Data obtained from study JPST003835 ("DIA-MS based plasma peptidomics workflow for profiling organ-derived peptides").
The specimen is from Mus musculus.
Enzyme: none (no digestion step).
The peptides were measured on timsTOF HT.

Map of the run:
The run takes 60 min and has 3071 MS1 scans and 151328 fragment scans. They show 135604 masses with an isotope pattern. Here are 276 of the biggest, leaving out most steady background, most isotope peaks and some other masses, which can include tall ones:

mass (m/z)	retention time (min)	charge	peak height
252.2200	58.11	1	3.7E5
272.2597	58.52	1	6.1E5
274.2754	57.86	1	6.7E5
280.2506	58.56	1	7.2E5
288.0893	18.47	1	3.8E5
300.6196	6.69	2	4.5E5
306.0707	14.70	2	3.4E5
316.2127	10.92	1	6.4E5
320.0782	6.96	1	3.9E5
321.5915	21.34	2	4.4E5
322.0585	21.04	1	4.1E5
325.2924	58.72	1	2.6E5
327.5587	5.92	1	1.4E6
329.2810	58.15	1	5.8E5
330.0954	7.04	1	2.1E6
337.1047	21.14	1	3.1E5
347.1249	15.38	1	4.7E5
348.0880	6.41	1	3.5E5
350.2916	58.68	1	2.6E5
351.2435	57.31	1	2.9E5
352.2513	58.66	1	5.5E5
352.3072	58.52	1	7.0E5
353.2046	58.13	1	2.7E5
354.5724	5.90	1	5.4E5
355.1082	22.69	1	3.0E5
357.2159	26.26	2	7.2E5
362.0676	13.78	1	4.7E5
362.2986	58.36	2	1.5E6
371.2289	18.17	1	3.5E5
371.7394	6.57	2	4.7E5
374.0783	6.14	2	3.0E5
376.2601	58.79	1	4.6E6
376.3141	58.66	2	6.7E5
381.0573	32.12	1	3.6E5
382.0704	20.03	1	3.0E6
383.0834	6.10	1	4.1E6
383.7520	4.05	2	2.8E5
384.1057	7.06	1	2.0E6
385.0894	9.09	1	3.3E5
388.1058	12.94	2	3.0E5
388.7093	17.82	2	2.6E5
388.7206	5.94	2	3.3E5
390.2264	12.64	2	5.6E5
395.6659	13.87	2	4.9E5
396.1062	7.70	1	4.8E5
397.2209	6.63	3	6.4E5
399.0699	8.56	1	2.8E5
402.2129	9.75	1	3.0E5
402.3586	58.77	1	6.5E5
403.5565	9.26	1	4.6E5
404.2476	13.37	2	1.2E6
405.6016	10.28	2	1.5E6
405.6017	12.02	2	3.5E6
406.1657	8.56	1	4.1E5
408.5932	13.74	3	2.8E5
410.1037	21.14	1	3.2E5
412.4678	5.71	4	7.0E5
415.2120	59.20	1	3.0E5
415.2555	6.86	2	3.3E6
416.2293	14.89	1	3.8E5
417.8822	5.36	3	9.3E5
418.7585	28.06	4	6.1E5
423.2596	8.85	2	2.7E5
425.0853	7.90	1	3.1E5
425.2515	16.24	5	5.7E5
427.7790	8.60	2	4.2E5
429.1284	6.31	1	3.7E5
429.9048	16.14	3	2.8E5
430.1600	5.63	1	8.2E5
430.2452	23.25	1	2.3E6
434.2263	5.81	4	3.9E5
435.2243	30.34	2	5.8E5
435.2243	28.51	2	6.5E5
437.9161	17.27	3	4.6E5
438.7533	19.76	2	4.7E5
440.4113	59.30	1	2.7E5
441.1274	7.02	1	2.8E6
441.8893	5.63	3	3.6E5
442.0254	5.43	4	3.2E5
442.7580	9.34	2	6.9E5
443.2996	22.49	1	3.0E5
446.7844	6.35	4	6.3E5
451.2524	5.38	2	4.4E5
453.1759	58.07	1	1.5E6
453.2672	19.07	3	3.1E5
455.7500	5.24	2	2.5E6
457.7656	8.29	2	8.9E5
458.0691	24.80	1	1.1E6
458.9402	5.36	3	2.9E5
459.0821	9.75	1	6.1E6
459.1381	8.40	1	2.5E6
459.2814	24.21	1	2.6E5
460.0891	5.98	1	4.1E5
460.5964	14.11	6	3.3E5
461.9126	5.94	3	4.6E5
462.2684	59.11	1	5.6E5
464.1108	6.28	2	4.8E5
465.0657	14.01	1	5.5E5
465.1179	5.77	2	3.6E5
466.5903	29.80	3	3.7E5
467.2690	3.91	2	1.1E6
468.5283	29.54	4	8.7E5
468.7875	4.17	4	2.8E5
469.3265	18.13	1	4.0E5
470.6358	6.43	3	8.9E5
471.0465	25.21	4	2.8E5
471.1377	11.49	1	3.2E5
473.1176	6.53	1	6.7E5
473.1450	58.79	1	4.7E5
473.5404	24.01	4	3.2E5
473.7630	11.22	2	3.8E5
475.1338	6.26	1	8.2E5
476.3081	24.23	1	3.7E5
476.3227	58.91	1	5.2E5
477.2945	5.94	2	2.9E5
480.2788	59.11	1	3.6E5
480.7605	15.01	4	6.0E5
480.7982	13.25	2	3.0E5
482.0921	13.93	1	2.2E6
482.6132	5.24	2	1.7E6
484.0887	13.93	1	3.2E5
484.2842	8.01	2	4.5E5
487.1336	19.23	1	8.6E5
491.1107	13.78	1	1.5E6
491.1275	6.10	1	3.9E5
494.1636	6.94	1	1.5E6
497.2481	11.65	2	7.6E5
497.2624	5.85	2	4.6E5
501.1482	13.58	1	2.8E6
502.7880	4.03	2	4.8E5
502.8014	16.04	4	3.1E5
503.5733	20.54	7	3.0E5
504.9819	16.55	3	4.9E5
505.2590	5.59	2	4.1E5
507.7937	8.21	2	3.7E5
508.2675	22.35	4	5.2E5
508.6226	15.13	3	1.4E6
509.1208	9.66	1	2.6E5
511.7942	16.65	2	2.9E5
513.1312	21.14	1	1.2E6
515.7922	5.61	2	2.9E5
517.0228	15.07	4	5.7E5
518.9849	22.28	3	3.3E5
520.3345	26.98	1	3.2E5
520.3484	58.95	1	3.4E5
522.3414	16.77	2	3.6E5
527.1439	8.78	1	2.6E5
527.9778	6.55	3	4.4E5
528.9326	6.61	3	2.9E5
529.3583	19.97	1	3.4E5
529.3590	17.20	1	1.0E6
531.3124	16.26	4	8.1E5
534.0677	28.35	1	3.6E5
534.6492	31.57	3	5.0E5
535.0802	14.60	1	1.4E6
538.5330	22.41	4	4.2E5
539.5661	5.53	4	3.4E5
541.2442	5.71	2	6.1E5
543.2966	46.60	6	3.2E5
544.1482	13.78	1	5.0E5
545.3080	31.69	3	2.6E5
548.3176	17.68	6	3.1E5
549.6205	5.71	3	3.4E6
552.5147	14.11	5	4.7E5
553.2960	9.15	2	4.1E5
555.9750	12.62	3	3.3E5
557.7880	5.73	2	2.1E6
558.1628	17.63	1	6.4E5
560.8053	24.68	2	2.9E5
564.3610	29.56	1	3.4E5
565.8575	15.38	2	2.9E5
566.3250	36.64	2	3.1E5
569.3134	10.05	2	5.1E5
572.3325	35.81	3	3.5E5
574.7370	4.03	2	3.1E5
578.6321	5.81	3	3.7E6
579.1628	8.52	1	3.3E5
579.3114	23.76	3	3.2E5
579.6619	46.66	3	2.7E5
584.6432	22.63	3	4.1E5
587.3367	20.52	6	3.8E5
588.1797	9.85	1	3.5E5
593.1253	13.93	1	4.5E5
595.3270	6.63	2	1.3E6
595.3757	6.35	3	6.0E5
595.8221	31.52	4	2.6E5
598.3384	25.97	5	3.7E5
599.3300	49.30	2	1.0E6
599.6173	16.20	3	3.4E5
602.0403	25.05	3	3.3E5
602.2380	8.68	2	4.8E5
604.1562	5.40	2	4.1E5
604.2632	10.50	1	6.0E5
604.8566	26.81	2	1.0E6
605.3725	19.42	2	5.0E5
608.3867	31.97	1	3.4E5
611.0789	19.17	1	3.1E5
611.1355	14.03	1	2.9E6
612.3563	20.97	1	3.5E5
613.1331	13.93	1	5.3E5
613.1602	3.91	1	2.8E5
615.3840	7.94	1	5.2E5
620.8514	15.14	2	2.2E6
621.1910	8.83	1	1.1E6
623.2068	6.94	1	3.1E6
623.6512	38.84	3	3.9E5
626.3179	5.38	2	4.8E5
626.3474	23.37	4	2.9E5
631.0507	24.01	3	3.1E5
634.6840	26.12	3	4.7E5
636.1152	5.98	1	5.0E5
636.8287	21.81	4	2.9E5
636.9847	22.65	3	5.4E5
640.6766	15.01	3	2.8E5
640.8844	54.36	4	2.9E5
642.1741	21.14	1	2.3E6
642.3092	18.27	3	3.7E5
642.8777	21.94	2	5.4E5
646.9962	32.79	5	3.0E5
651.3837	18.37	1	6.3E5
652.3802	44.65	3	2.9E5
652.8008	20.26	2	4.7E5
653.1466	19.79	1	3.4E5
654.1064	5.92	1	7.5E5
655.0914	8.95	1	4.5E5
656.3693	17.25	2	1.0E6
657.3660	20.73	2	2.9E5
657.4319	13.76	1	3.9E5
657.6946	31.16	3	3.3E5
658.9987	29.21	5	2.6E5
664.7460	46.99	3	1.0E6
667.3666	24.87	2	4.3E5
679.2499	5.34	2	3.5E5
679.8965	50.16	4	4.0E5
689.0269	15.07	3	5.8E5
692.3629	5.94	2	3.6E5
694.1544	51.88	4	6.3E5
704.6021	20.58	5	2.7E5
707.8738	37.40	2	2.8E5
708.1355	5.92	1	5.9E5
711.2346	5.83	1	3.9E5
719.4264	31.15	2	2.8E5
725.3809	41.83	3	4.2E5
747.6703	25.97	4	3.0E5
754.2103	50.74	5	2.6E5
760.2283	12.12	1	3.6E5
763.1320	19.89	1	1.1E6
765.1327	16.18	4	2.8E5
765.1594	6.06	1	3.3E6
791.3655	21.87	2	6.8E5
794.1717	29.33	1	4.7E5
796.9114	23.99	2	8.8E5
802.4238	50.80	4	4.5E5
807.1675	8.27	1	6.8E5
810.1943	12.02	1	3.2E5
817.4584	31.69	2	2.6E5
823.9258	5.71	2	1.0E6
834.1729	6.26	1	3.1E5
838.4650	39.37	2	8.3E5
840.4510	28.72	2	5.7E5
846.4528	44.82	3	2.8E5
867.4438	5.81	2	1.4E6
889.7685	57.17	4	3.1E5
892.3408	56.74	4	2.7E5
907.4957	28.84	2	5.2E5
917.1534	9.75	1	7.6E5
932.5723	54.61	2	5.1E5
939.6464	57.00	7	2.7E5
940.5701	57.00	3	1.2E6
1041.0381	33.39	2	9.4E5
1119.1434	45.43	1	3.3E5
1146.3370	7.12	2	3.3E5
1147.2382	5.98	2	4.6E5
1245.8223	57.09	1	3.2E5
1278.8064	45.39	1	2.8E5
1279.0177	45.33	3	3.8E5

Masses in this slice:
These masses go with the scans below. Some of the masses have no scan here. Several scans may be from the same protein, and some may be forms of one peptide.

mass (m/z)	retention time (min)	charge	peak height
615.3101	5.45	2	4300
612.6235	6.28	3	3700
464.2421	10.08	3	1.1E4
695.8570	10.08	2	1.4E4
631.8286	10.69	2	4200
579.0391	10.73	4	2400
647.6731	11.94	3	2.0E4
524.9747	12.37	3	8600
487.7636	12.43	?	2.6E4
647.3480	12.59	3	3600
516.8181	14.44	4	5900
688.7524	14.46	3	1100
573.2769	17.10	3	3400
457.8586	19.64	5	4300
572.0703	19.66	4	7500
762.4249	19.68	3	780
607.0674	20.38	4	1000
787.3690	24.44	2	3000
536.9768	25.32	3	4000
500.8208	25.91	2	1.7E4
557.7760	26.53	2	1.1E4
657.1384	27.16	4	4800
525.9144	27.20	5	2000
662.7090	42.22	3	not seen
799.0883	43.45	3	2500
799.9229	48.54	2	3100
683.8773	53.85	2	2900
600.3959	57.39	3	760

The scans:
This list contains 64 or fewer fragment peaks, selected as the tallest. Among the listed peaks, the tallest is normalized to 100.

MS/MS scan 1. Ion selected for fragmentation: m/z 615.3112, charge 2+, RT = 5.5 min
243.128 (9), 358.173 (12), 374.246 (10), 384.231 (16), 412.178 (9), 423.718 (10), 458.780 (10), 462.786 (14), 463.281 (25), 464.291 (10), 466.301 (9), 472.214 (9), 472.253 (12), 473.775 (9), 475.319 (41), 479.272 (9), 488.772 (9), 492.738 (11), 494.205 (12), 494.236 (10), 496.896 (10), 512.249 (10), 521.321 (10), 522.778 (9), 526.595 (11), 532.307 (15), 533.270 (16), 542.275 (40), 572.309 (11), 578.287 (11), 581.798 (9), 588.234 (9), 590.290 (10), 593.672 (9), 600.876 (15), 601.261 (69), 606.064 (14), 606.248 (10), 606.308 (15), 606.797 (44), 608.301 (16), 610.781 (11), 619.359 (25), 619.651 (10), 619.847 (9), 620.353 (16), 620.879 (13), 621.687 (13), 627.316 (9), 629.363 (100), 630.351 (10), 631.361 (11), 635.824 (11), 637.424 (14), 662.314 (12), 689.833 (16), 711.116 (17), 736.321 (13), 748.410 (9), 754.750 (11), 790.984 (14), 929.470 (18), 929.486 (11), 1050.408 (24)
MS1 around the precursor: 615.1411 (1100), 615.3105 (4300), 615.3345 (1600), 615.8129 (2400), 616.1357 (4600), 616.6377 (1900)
Ions assigned: 358.17 b4, 374.25 y3, 472.21 b5, 492.74 b10++, 532.31 y5, 533.27 b11-H2O++, 542.28 b11++, 601.26 b6, 606.31 p-H2O++, 606.80 p-NH3++, 629.36 y6, 929.47 y9
Candidate peptides:
#1 DGKGNEPGTKVQ [99%]

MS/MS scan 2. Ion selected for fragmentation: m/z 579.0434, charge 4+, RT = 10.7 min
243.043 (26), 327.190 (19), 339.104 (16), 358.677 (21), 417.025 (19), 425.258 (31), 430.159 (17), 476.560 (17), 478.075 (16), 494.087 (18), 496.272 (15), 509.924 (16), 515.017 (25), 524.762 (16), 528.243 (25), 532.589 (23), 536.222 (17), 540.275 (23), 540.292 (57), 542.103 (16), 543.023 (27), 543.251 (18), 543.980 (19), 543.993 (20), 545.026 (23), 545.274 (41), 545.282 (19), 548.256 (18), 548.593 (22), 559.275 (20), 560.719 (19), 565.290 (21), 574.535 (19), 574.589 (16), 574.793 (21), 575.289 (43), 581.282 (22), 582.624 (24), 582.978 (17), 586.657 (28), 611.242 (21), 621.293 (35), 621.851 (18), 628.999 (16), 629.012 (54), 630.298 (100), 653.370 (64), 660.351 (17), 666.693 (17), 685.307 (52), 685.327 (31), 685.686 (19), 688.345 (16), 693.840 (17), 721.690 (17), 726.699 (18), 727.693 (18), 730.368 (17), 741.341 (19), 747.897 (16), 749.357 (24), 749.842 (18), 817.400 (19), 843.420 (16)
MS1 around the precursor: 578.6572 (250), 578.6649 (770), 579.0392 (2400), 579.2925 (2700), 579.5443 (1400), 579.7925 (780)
Ions assigned: 327.19 y5++, 425.26 y3, 430.16 int DQGE, 509.92 y13+++, 528.24 b11++, 540.29 y4, 543.02 y19++++, 574.54 p-H2O++++, 574.79 p-NH3++++, 630.30 b18+++, 653.37 y5, 685.31 b14++, 685.69 y18+++, 749.36 b15++
Candidate peptides:
#1 GSNGDKRAPGDQGEKYIDLRH [90%]

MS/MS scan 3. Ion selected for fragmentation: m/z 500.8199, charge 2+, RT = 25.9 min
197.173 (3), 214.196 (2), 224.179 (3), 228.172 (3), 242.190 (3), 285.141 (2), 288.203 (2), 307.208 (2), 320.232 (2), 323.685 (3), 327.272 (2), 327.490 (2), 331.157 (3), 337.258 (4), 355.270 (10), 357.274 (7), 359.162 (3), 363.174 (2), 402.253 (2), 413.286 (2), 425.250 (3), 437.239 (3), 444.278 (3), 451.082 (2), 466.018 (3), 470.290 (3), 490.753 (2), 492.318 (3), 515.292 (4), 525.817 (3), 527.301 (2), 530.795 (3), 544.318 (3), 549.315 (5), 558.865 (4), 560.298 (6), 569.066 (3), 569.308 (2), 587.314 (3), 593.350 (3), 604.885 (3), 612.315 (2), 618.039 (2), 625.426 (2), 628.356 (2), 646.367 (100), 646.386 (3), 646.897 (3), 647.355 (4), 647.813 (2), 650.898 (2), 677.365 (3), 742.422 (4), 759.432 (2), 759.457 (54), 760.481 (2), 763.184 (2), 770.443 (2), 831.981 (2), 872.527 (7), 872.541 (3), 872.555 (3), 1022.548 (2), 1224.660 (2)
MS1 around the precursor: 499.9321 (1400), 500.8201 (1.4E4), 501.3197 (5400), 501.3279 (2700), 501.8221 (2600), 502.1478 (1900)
Ions assigned: 224.18 b2-H2O, 242.19 b2, 288.20 y2, 323.69 y5++, 327.27 a3, 337.26 b3-H2O, 355.27 b3, 402.25 y3, 549.32 y4, 646.37 y5, 742.42 y6-NH3, 759.46 y6, 872.54 y7
Candidate peptides:
#1 KIIPFNRL [99%]

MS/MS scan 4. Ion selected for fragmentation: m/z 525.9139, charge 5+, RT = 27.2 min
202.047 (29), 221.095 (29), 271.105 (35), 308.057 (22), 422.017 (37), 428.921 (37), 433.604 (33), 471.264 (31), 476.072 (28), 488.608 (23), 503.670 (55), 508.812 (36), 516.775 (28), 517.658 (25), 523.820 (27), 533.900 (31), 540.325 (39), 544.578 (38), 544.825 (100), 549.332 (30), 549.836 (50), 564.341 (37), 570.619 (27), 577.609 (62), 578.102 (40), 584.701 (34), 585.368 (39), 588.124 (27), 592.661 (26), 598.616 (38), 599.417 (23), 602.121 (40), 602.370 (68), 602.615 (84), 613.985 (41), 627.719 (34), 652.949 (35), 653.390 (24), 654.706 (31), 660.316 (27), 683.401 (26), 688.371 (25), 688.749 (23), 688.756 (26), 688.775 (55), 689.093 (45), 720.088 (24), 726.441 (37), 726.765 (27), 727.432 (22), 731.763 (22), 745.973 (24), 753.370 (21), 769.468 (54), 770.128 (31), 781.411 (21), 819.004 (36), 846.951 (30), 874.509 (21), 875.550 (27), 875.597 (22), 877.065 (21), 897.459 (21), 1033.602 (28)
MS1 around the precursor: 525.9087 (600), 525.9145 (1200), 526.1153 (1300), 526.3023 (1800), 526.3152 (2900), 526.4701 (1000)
Ions assigned: 221.10 b2, 599.42 y10++, 688.76 y17+++, 689.09 y17+++ isotope, 731.76 y18+++, 745.97 y12-NH3++, 769.47 y19+++, 819.00 y13++, 875.55 y14++
Candidate peptides:
#1 GYVLEGKELEFYLRKIKARKGK [90%]

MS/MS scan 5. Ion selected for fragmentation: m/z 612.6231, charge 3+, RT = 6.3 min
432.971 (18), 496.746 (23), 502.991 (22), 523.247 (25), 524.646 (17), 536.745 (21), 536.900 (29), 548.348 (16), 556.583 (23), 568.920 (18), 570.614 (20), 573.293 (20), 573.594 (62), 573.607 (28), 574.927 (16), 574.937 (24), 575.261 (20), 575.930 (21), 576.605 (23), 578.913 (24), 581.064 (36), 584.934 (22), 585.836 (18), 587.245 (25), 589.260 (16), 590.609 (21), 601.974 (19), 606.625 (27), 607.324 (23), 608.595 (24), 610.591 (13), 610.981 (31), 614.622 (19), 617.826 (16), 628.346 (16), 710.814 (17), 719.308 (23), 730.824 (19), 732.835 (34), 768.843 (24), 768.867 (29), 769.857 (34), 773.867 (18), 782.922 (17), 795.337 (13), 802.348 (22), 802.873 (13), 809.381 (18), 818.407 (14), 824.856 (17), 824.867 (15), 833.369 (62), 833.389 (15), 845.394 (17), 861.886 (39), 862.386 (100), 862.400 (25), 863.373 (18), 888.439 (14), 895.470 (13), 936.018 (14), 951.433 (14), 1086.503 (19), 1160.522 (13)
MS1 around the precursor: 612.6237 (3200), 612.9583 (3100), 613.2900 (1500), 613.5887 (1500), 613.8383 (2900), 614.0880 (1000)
Ions assigned: 574.93 y17+++, 575.26 y17+++ isotope, 606.63 p-H2O+++, 768.84 y15++, 773.87 b15++, 818.41 y9, 824.86 y16-NH3++, 833.37 y16++, 861.89 y17++, 1086.50 y11
Candidate peptides:
#1 IGEGQQHHMGGSKQAGDV [90%]

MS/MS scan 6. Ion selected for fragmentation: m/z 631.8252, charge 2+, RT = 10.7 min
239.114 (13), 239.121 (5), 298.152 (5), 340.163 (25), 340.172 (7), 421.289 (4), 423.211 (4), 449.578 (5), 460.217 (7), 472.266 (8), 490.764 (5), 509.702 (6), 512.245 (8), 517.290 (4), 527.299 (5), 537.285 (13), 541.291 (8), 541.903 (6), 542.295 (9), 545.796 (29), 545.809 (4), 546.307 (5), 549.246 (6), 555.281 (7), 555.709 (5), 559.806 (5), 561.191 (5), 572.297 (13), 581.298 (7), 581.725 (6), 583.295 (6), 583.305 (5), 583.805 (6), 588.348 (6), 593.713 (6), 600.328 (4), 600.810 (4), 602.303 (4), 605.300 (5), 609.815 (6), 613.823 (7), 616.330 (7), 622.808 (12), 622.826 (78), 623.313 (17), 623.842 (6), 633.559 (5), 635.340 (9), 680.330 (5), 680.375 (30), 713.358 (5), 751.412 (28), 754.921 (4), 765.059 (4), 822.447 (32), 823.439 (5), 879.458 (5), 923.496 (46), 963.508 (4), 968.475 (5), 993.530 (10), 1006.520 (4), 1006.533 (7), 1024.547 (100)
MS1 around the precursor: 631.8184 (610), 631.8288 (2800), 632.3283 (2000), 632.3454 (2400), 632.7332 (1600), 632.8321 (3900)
Ions assigned: 239.11 b2, 340.16 b3, 512.25 b5, 541.29 b11++, 572.30 y11-H2O++, 581.30 y11++, 622.83 p-H2O++, 623.31 p-NH3++, 680.38 y6, 751.41 y7, 822.45 y8, 879.46 b9-H2O, 923.50 y9, 1006.53 y10-H2O, 1024.55 y10
Candidate peptides:
#1 THTTAASARALY [90%]

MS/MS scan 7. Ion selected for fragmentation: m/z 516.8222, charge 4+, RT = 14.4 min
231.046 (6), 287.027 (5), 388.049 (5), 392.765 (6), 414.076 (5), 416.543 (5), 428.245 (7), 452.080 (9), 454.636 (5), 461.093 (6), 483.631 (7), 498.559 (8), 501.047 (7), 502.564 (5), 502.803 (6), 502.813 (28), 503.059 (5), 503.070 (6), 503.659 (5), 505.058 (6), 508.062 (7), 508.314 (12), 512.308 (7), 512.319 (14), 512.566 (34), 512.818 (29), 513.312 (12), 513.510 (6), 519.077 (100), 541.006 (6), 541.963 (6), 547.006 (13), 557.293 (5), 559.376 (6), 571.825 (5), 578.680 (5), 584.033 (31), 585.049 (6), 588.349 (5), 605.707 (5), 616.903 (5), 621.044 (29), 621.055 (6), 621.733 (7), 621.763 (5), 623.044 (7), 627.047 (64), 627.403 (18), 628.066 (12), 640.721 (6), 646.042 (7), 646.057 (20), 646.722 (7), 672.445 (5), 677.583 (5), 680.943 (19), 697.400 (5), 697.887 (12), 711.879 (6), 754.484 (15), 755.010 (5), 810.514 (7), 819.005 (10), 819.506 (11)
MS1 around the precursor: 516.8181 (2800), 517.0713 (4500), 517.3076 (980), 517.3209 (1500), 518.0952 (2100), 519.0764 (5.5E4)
Ions assigned: 502.56 y16++++, 512.32 p-H2O++++, 512.57 p-H2O++++ isotope, 512.82 p-H2O++++ 2nd isotope, 557.29 b5, 584.03 y14+++, 621.04 b15+++, 627.05 y15+++, 680.94 y11++, 754.48 y12++, 819.01 y13++, 819.51 y13++ isotope
Candidate peptides:
#1 GKELEFYLRKIKARKGK [90%]

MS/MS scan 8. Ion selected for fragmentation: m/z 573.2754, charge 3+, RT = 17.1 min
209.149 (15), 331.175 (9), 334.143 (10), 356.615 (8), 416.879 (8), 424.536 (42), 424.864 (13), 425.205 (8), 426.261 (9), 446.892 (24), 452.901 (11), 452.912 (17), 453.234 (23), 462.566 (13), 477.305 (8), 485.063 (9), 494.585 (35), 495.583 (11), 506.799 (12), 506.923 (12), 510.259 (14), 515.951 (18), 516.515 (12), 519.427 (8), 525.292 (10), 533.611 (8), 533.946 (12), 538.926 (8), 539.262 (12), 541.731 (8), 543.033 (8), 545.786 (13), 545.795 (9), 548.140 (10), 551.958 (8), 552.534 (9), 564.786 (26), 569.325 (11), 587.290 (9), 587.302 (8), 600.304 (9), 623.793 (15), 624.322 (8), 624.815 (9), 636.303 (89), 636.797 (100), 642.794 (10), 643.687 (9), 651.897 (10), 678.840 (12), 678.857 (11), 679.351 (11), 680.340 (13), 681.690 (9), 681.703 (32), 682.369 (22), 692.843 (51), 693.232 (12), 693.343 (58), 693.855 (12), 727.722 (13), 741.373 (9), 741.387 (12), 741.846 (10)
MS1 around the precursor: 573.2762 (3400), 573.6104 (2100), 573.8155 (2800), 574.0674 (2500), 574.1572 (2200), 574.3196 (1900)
Ions assigned: 334.14 y3, 510.26 b9++, 636.30 b11++, 692.84 b12++, 693.34 b12++ isotope, 741.37 b13++
Candidate peptides:
#1 HVTGRYAAYHDLPMS [90%]

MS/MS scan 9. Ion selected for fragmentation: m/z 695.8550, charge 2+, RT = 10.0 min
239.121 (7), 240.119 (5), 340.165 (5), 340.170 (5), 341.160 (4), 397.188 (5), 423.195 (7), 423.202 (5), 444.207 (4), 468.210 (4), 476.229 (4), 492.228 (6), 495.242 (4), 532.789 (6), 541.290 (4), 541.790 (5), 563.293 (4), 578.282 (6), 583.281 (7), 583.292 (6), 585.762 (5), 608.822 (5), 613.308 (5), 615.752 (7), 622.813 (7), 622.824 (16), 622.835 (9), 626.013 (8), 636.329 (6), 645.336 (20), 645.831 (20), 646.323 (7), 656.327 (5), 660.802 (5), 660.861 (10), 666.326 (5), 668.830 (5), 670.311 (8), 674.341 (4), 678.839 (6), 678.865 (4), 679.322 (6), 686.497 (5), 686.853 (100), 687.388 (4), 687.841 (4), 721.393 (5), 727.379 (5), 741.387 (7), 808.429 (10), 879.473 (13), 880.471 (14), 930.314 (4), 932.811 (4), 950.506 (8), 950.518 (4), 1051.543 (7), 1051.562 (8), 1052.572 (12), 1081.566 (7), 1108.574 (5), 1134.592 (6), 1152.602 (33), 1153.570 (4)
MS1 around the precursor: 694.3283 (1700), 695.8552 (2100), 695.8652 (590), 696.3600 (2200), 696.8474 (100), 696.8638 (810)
Relative to scan 6, this peptide measures about 128.06 Da heavier. The peaks in common include that scan's b3 and b11++. Shifted by that mass: scan 6's y6 to 808.43 (y7 here), y7 to 879.47 (y8 here), y8 to 950.51 (y9 here), y9 to 1051.56 (y10 here), y10 to 1152.60 (y11 here).
Ions assigned: 340.17 b3, 423.20 b4-H2O, 476.23 b10-NH3++, 541.29 b11++, 541.79 b11++ isotope, 583.28 b6, 622.82 b12++, 636.33 y12-H2O++, 645.34 y12++, 670.31 b7, 686.85 p-H2O++, 721.39 y6, 808.43 y7, 879.47 y8, 880.47 y8 isotope, 950.51 y9, 1051.56 y10, 1081.57 b11, 1134.59 y11-H2O, 1152.60 y11
Candidate peptides:
#1 THTTAASARALYQ [99%]

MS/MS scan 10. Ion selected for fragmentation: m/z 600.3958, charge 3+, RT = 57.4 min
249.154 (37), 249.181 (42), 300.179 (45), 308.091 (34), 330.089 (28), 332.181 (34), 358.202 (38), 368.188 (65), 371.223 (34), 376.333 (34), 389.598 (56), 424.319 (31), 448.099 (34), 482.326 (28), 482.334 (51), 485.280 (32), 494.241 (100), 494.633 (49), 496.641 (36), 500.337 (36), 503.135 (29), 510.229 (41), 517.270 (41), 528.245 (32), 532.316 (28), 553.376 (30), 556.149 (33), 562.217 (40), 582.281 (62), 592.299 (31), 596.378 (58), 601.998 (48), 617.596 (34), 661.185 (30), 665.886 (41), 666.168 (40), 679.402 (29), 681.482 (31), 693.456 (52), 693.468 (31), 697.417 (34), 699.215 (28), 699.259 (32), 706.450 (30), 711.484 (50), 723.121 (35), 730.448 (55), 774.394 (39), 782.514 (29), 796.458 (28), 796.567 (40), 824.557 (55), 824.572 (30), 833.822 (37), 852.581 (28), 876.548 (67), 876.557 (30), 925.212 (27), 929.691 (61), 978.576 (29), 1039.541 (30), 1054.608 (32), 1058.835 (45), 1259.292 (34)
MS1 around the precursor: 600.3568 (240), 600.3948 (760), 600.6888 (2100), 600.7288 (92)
Ions assigned: 249.18 b5++, 693.47 b7-H2O, 706.45 y6, 711.48 b7, 796.57 a8, 824.56 b8, 876.56 y8
Candidate peptides:
#1 AKLLALTLVGLVLALYK [90%]

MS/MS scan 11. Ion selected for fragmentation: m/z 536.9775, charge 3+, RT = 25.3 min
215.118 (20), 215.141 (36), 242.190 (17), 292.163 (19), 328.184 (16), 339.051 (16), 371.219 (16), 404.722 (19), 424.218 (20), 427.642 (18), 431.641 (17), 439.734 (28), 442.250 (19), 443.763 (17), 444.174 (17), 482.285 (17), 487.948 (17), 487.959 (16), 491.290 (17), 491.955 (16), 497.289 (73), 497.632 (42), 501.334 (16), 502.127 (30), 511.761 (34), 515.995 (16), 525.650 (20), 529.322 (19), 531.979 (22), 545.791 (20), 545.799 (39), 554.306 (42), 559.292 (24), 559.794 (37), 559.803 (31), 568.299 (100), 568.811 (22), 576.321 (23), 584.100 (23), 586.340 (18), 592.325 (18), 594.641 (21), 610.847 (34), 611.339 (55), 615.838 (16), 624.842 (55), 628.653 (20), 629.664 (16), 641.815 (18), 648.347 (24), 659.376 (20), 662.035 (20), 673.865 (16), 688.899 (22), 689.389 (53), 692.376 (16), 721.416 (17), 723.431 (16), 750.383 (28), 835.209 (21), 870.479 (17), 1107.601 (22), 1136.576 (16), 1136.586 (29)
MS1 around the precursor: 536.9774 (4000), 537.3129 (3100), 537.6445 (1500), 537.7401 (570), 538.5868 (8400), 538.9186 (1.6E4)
Ions assigned: 215.14 y2-H2O, 439.73 b7++, 501.33 a4, 511.76 b9++, 529.32 b4, 559.29 b10-H2O++, 559.79 b10-NH3++, 568.30 b10++, 586.34 b5, 615.84 b11-H2O++, 624.84 b11++, 688.90 b12++
Candidate peptides:
#1 RPFKGYEGSLIKLT [99%]

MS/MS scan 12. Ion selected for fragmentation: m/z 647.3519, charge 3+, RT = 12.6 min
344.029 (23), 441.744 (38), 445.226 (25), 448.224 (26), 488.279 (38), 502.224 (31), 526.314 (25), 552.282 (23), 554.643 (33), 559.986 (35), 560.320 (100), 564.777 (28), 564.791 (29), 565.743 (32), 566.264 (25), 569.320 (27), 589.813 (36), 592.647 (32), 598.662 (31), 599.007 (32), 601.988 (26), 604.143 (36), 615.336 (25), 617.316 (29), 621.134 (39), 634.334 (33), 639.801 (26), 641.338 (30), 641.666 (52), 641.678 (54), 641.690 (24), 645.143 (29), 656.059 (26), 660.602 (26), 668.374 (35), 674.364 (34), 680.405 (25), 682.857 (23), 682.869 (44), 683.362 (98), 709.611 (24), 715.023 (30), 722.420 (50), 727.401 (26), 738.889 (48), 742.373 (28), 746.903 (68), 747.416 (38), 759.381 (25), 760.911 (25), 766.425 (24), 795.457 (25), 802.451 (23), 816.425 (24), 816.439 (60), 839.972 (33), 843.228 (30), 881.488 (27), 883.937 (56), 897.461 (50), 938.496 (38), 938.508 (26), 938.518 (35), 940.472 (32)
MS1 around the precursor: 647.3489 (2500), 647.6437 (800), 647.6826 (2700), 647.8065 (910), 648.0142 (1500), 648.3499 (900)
Ions assigned: 445.23 b8++, 448.22 b4, 564.79 b11-H2O++, 634.33 y11++, 641.34 p-H2O+++, 641.67 p-NH3+++, 680.41 y5, 682.86 y12++, 746.90 y13++, 759.38 b14++, 802.45 y14-NH3++, 881.49 y7, 897.46 b16++, 938.51 y8
Candidate peptides:
#1 FDGKKPDTLGSNTRLYK [99%]

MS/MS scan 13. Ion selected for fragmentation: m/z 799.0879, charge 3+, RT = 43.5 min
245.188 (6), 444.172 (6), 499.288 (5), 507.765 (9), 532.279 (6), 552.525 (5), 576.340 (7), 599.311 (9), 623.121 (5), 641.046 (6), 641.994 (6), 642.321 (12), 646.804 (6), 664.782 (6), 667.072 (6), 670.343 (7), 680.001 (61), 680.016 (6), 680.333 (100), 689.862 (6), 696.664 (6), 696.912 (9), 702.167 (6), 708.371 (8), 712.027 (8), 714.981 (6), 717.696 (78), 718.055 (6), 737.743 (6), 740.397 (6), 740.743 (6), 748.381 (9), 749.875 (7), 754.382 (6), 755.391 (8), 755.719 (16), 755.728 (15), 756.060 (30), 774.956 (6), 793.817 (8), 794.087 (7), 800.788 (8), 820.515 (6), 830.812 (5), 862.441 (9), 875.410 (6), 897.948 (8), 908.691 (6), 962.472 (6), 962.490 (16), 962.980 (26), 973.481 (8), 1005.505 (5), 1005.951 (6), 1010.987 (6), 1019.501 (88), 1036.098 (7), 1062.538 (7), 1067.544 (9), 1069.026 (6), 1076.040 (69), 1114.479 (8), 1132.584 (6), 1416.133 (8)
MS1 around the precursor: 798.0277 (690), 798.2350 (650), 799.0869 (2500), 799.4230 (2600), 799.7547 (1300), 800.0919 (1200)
Ions assigned: 245.19 y2, 444.17 int EAEN, 499.29 int RRW, 748.38 b12++, 862.44 b14++, 897.95 b15++, 962.47 b16++, 1010.99 b17-NH3++, 1019.50 b17++, 1067.54 b18-NH3++, 1076.04 b18++, 1132.58 b19++
Candidate peptides:
#1 [+42.0106]-TSRRWFHPNITGVEAENLLL [90%]

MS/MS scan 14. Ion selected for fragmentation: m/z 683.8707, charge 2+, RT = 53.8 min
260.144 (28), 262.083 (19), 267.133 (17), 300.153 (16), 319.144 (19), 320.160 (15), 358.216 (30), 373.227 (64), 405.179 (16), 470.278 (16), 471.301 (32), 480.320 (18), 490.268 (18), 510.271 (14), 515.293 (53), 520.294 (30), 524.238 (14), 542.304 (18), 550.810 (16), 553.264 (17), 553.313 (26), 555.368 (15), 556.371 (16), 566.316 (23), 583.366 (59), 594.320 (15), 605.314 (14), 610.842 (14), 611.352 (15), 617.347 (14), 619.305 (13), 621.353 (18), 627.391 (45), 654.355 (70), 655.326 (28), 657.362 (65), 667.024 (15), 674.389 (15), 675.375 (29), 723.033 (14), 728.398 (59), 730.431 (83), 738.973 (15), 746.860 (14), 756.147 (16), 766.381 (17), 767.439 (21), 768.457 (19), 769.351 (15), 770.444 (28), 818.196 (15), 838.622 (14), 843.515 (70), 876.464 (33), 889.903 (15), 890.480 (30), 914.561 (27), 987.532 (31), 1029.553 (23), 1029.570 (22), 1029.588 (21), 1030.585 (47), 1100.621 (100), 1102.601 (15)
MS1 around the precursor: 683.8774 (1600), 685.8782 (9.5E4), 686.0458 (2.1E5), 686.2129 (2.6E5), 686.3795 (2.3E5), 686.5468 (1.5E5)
Ions assigned: 260.14 b2, 267.13 y2, 320.16 y3-H2O, 358.22 int PIF, 373.23 b3, 405.18 int ADAF, 470.28 b4, 471.30 int LPIF, 515.29 b9++, 524.24 y5, 542.30 b10-NH3++, 550.81 b10++, 555.37 a5, 583.37 b5, 619.31 y6-H2O, 657.36 int PIFIAD, 675.38 p-NH3++, 730.43 b6, 766.38 y7-H2O, 843.52 b7, 914.56 b8, 1029.59 b9, 1100.62 b10
Candidate peptides:
#1 MKLPIFIADAFT [90%]

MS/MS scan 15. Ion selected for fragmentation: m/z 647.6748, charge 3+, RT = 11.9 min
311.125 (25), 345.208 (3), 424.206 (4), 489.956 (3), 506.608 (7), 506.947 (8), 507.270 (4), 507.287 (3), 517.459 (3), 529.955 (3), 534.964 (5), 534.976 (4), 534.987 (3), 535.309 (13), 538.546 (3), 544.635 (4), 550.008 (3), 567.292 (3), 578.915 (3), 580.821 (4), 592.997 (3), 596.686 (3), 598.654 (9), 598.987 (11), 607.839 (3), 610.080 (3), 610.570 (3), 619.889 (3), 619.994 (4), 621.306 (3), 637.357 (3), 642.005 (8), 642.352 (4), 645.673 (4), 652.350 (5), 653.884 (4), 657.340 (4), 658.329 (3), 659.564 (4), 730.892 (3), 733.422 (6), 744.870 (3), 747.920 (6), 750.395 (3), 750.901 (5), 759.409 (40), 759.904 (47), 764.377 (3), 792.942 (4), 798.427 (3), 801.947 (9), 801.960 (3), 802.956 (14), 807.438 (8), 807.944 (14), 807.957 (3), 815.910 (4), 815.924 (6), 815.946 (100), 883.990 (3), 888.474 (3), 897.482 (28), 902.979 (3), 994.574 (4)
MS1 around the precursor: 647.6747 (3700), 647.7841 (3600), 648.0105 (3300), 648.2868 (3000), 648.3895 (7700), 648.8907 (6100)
Ions assigned: 311.13 y2, 345.21 b3-H2O, 424.21 y3, 642.01 p-NH3+++, 730.89 b14++, 750.40 b15-H2O++, 750.90 b15-NH3++, 759.41 b15++, 807.44 b16-NH3++, 807.94 b16-NH3++ isotope, 815.95 b16++, 888.47 b17-H2O++, 897.48 b17++, 994.57 b9
Candidate peptides:
#1 HPKTKAFIAHGGTNGIYE [75%]

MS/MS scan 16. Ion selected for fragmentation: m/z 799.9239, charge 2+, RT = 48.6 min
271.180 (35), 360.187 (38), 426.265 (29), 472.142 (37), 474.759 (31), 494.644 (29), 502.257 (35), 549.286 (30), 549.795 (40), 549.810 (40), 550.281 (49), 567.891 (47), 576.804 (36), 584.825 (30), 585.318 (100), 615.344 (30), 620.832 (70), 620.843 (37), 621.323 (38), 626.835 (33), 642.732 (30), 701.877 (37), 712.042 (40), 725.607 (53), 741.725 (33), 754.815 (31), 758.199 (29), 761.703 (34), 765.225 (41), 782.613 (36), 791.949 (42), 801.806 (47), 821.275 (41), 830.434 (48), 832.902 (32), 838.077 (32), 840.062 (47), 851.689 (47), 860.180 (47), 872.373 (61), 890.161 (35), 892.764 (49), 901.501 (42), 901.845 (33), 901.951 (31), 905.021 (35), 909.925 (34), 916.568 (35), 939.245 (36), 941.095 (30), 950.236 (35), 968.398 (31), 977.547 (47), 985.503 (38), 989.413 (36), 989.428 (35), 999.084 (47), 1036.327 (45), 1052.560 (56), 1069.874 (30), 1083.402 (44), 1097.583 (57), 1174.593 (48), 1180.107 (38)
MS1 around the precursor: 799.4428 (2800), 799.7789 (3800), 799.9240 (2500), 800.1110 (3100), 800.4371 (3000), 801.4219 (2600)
Ions assigned: 360.19 y4, 502.26 y6, 549.29 b9++, 550.28 b4, 615.34 y7, 621.32 b5, 1097.58 b9
Candidate peptides:
#1 MRYVASYLLAALGGN [90%]

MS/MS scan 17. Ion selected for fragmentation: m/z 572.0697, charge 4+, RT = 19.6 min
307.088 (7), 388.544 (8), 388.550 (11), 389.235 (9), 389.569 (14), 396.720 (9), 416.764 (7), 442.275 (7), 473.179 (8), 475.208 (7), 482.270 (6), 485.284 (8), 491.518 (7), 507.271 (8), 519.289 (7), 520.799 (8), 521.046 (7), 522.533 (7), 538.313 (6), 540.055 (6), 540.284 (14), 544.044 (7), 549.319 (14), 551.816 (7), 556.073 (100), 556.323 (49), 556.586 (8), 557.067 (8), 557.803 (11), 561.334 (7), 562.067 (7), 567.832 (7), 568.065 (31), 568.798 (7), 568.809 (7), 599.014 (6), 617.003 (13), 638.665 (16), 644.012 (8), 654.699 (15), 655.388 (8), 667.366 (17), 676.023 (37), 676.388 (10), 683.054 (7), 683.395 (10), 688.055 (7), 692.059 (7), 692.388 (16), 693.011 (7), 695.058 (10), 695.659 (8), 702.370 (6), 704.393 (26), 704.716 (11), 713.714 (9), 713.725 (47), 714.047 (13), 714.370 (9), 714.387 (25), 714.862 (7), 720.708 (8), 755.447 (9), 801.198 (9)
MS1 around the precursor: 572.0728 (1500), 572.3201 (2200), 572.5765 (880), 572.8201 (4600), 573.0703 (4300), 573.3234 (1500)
Ions assigned: 389.24 y3, 485.28 b8++, 519.29 y8++, 520.80 b9++, 556.32 b10++, 676.02 b17+++, 702.37 y12++, 713.71 b18+++, 714.05 b18+++ isotope, 714.39 b18+++ 2nd isotope
Candidate peptides:
#1 RVRNVKESAAHDYTLRELK [90%]

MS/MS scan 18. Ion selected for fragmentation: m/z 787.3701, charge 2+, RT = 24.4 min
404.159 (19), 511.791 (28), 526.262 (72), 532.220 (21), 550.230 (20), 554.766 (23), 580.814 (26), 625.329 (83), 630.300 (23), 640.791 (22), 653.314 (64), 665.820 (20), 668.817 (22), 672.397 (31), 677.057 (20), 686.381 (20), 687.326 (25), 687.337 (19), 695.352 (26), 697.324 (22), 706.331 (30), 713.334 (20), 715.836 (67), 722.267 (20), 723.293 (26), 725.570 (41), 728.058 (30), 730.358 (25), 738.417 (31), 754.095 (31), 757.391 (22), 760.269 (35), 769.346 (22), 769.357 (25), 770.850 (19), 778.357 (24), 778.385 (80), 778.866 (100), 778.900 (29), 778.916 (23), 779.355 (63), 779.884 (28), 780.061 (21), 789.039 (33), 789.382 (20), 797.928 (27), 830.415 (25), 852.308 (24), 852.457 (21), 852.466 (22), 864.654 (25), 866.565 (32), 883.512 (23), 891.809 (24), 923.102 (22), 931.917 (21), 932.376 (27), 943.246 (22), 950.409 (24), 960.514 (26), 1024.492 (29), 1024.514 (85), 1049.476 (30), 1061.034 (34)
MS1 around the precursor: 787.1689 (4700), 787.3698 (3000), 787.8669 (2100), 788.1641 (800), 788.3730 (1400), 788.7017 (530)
Ions assigned: 526.26 y4, 532.22 b7-H2O, 550.23 b7, 625.33 y5, 653.31 b14++, 706.33 y14-H2O++, 722.27 b9, 738.42 y6, 778.36 p-H2O++, 778.87 p-NH3++, 852.46 y7, 932.38 b11-NH3, 1024.51 y9
Candidate peptides:
#1 GSGGGSFGDNLVTRSY [90%]

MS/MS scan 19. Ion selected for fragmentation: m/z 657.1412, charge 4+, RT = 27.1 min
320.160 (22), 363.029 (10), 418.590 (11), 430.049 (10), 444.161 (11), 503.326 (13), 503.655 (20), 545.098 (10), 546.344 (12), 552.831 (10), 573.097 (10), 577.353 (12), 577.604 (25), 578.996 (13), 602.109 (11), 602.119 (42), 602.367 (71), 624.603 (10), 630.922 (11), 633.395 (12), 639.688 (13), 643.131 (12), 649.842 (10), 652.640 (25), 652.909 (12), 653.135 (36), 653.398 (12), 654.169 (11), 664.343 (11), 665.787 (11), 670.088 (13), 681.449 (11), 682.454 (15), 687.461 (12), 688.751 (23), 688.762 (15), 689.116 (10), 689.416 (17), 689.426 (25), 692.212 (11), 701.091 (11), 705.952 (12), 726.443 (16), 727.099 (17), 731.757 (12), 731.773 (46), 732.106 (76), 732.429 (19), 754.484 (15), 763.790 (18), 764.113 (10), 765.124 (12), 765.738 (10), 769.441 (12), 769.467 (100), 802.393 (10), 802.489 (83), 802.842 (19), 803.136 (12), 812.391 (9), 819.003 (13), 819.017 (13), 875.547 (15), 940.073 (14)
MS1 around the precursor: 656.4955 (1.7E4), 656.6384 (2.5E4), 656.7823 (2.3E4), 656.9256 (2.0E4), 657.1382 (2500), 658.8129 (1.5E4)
The same neutral mass as scan 4, in a different charge state and at about the same time. The peaks in common include that scan's y13++, y14++, y17+++, y18+++ and y19+++.
Ions assigned: 320.16 b3, 503.33 y12+++, 546.34 y13+++, 577.35 y19++++, 577.60 y19++++ isotope, 602.12 y20++++, 602.37 y20++++ isotope, 652.64 p-H2O++++, 687.46 y6, 688.75 y17+++, 731.77 y18+++, 732.11 y18+++ isotope, 754.48 y12++, 769.47 y19+++, 802.49 y20+++, 819.00 y13++, 875.55 y14++, 940.07 y15++
Candidate peptides:
#1 GYVLEGKELEFYLRKIKARKGK [90%]

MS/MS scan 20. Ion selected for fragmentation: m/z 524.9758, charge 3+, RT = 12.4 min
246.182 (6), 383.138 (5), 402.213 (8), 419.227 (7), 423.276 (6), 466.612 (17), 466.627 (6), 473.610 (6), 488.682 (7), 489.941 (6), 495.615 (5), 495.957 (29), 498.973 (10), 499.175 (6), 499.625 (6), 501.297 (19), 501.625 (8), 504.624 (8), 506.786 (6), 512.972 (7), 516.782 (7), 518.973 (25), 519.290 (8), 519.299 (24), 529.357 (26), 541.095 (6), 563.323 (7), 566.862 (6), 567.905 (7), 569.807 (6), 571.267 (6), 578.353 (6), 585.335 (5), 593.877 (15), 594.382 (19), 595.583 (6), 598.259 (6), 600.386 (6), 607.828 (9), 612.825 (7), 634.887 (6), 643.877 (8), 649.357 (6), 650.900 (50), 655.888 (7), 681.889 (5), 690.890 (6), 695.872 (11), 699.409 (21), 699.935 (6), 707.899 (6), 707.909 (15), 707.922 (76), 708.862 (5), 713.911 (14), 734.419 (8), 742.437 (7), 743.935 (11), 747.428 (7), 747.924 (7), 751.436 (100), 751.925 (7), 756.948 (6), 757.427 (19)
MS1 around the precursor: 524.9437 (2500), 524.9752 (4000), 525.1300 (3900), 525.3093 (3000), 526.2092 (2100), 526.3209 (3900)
Ions assigned: 246.18 y2, 423.28 y7++, 499.18 b5-NH3, 501.30 y13+++, 518.97 p-H2O+++, 519.30 p-NH3+++, 529.36 y9++, 593.88 y10++, 594.38 y10++ isotope, 607.83 b11++, 650.90 y11++, 699.41 y12-NH3++, 707.92 y12++, 713.91 b13++, 742.44 y13-H2O++, 751.44 y13++
Candidate peptides:
#1 ASNNELVRTKTLVK [99%]

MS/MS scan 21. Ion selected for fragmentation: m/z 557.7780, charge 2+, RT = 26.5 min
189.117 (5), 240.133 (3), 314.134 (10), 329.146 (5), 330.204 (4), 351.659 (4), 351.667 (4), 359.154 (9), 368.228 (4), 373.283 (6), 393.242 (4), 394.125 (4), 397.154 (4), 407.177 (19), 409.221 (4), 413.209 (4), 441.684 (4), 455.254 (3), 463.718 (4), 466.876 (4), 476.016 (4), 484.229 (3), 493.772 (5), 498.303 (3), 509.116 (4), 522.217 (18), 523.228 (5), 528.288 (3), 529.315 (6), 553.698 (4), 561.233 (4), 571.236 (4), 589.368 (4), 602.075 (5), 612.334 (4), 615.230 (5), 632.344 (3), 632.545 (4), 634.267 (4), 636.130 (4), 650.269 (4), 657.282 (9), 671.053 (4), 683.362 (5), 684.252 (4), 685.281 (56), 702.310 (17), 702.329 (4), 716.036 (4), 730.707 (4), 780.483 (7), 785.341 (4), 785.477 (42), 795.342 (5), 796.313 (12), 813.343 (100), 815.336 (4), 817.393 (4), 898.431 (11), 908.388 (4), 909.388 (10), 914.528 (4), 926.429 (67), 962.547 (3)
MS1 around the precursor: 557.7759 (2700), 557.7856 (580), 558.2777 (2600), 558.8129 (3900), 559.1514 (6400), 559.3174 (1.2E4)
Ions assigned: 359.15 b3, 394.13 int DDY, 407.18 b6++, 463.72 b7++, 522.22 b4, 685.28 b5, 795.34 b6-H2O, 796.31 b6-NH3, 813.34 b6, 898.43 a7, 909.39 b7-NH3, 926.43 b7
Candidate peptides:
#1 KDDYYQILG [95%]

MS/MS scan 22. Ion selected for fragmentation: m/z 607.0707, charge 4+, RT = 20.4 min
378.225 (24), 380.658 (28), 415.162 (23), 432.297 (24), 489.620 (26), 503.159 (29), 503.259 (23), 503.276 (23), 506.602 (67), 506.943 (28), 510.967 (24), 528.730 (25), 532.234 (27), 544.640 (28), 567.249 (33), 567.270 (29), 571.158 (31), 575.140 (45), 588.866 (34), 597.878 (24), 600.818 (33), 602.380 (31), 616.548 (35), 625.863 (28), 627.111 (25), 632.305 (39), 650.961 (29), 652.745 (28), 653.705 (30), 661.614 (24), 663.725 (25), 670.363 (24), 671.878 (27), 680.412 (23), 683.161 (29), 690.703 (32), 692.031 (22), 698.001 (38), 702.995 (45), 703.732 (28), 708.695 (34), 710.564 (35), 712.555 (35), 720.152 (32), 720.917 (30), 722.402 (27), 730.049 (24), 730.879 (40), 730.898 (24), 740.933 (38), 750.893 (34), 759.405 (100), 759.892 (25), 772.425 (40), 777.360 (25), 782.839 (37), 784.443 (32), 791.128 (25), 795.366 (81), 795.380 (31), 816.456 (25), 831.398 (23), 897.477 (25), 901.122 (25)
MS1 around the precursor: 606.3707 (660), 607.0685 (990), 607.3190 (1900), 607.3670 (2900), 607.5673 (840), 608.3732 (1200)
Ions assigned: 503.26 y4, 506.60 b15+++, 632.31 y5, 730.90 b14++, 750.89 b15-NH3++, 759.41 b15++, 777.36 y6-H2O, 795.37 y6, 897.48 b17++
Candidate peptides:
#1 HPKTKAFIAHGGTNGIYEAIYH [60%]

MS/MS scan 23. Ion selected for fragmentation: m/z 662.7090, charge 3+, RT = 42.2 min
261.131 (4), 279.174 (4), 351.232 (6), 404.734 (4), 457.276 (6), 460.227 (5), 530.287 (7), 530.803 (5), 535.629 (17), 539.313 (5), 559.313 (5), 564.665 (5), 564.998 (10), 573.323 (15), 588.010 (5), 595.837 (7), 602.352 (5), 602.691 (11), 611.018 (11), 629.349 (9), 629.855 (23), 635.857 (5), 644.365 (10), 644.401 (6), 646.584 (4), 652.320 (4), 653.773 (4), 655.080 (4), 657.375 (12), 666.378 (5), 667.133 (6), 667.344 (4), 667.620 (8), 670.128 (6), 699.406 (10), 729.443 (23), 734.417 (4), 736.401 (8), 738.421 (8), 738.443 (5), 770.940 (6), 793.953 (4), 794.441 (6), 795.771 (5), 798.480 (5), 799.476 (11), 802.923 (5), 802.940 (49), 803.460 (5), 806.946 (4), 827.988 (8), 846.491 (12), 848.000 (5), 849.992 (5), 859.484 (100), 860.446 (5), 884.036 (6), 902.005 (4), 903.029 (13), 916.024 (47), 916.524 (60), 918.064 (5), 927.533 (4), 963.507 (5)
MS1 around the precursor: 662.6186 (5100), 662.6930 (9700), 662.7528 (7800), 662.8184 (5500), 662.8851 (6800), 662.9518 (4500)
Ions assigned: 530.80 b9++, 535.63 y13+++, 629.35 y10++, 635.86 b11-NH3++, 644.37 b11++, 699.41 y5, 729.44 b6, 798.48 y6, 802.94 y13++, 846.49 b14++, 903.03 b15++
Candidate peptides:
#1 RPKSFIPSFQVYKLLY [90%]

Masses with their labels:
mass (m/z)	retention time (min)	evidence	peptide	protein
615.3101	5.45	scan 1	DGKGNEPGTKVQ	Dnaja3
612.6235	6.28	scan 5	IGEGQQHHMGGSKQAGDV	Fgg
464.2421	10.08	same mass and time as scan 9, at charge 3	THTTAASARALYQ	Farsa
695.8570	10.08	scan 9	THTTAASARALYQ	Farsa
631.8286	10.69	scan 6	THTTAASARALY	Farsa
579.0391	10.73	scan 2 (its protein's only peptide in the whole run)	GSNGDKRAPGDQGEKYIDLRH	Mcam (rests on one peptide)
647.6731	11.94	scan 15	HPKTKAFIAHGGTNGIYE (uncertain)	Ugt2b1, if the peptide is right
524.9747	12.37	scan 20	ASNNELVRTKTLVK	Rps8
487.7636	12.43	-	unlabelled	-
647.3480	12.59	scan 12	FDGKKPDTLGSNTRLYK	Ugt2b1
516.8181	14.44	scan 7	GKELEFYLRKIKARKGK	Rps8
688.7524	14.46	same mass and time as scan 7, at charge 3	GKELEFYLRKIKARKGK	Rps8
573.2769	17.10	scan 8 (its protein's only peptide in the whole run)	HVTGRYAAYHDLPMS	Dera (rests on one peptide)
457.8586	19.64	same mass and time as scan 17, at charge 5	RVRNVKESAAHDYTLRELK	Ptpn11
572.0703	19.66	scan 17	RVRNVKESAAHDYTLRELK	Ptpn11
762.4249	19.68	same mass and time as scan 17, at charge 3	RVRNVKESAAHDYTLRELK	Ptpn11
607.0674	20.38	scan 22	HPKTKAFIAHGGTNGIYEAIYH (uncertain)	Ugt2b1, if the peptide is right
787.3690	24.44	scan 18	GSGGGSFGDNLVTRSY	Lmna
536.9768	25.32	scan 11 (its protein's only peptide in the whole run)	RPFKGYEGSLIKLT	Rbpms (or a close relative) (rests on one peptide)
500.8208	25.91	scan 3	KIIPFNRL	Fgg
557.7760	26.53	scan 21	KDDYYQILG	Dnaja3
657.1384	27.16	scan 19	GYVLEGKELEFYLRKIKARKGK	Rps8
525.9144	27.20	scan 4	GYVLEGKELEFYLRKIKARKGK	Rps8
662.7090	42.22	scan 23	RPKSFIPSFQVYKLLY	Sec16b
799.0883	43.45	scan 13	[+42.0106]-TSRRWFHPNITGVEAENLLL	Ptpn11
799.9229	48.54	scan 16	MRYVASYLLAALGGN	Rplp2
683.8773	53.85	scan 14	MKLPIFIADAFT	Pbld1 (or a close relative)
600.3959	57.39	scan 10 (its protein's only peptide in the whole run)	AKLLALTLVGLVLALYK	Pon1 (rests on one peptide)

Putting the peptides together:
- Scans 1 and 21: 2 peptides of DnaJ homolog subfamily A member 3, mitochondrial (Dnaja3, Q99M87). These scans cover residues 91-99 and 240-251 of its 480 residues.
- Scans 3 and 5: 2 peptides of Fibrinogen gamma chain (Fgg, Q8VCM7). These scans cover residues 410-417 and 419-436 of its 436 residues.
- Scans 4, 7, 19 and 20: 3 peptides of Small ribosomal subunit protein eS8 (Rps8, P62242). These scans cover residues 85-98 and 187-208 of its 208 residues.
- Scans 6 and 9: 2 peptides of Phenylalanine--tRNA ligase alpha subunit (Farsa, Q8C0C7). These scans cover residues 326-338 of its 508 residues.
- Scans 13 and 17: 2 peptides of Tyrosine-protein phosphatase non-receptor type 11 (Ptpn11, P35235). These scans cover residues 2-21 and 384-402 of its 593 residues.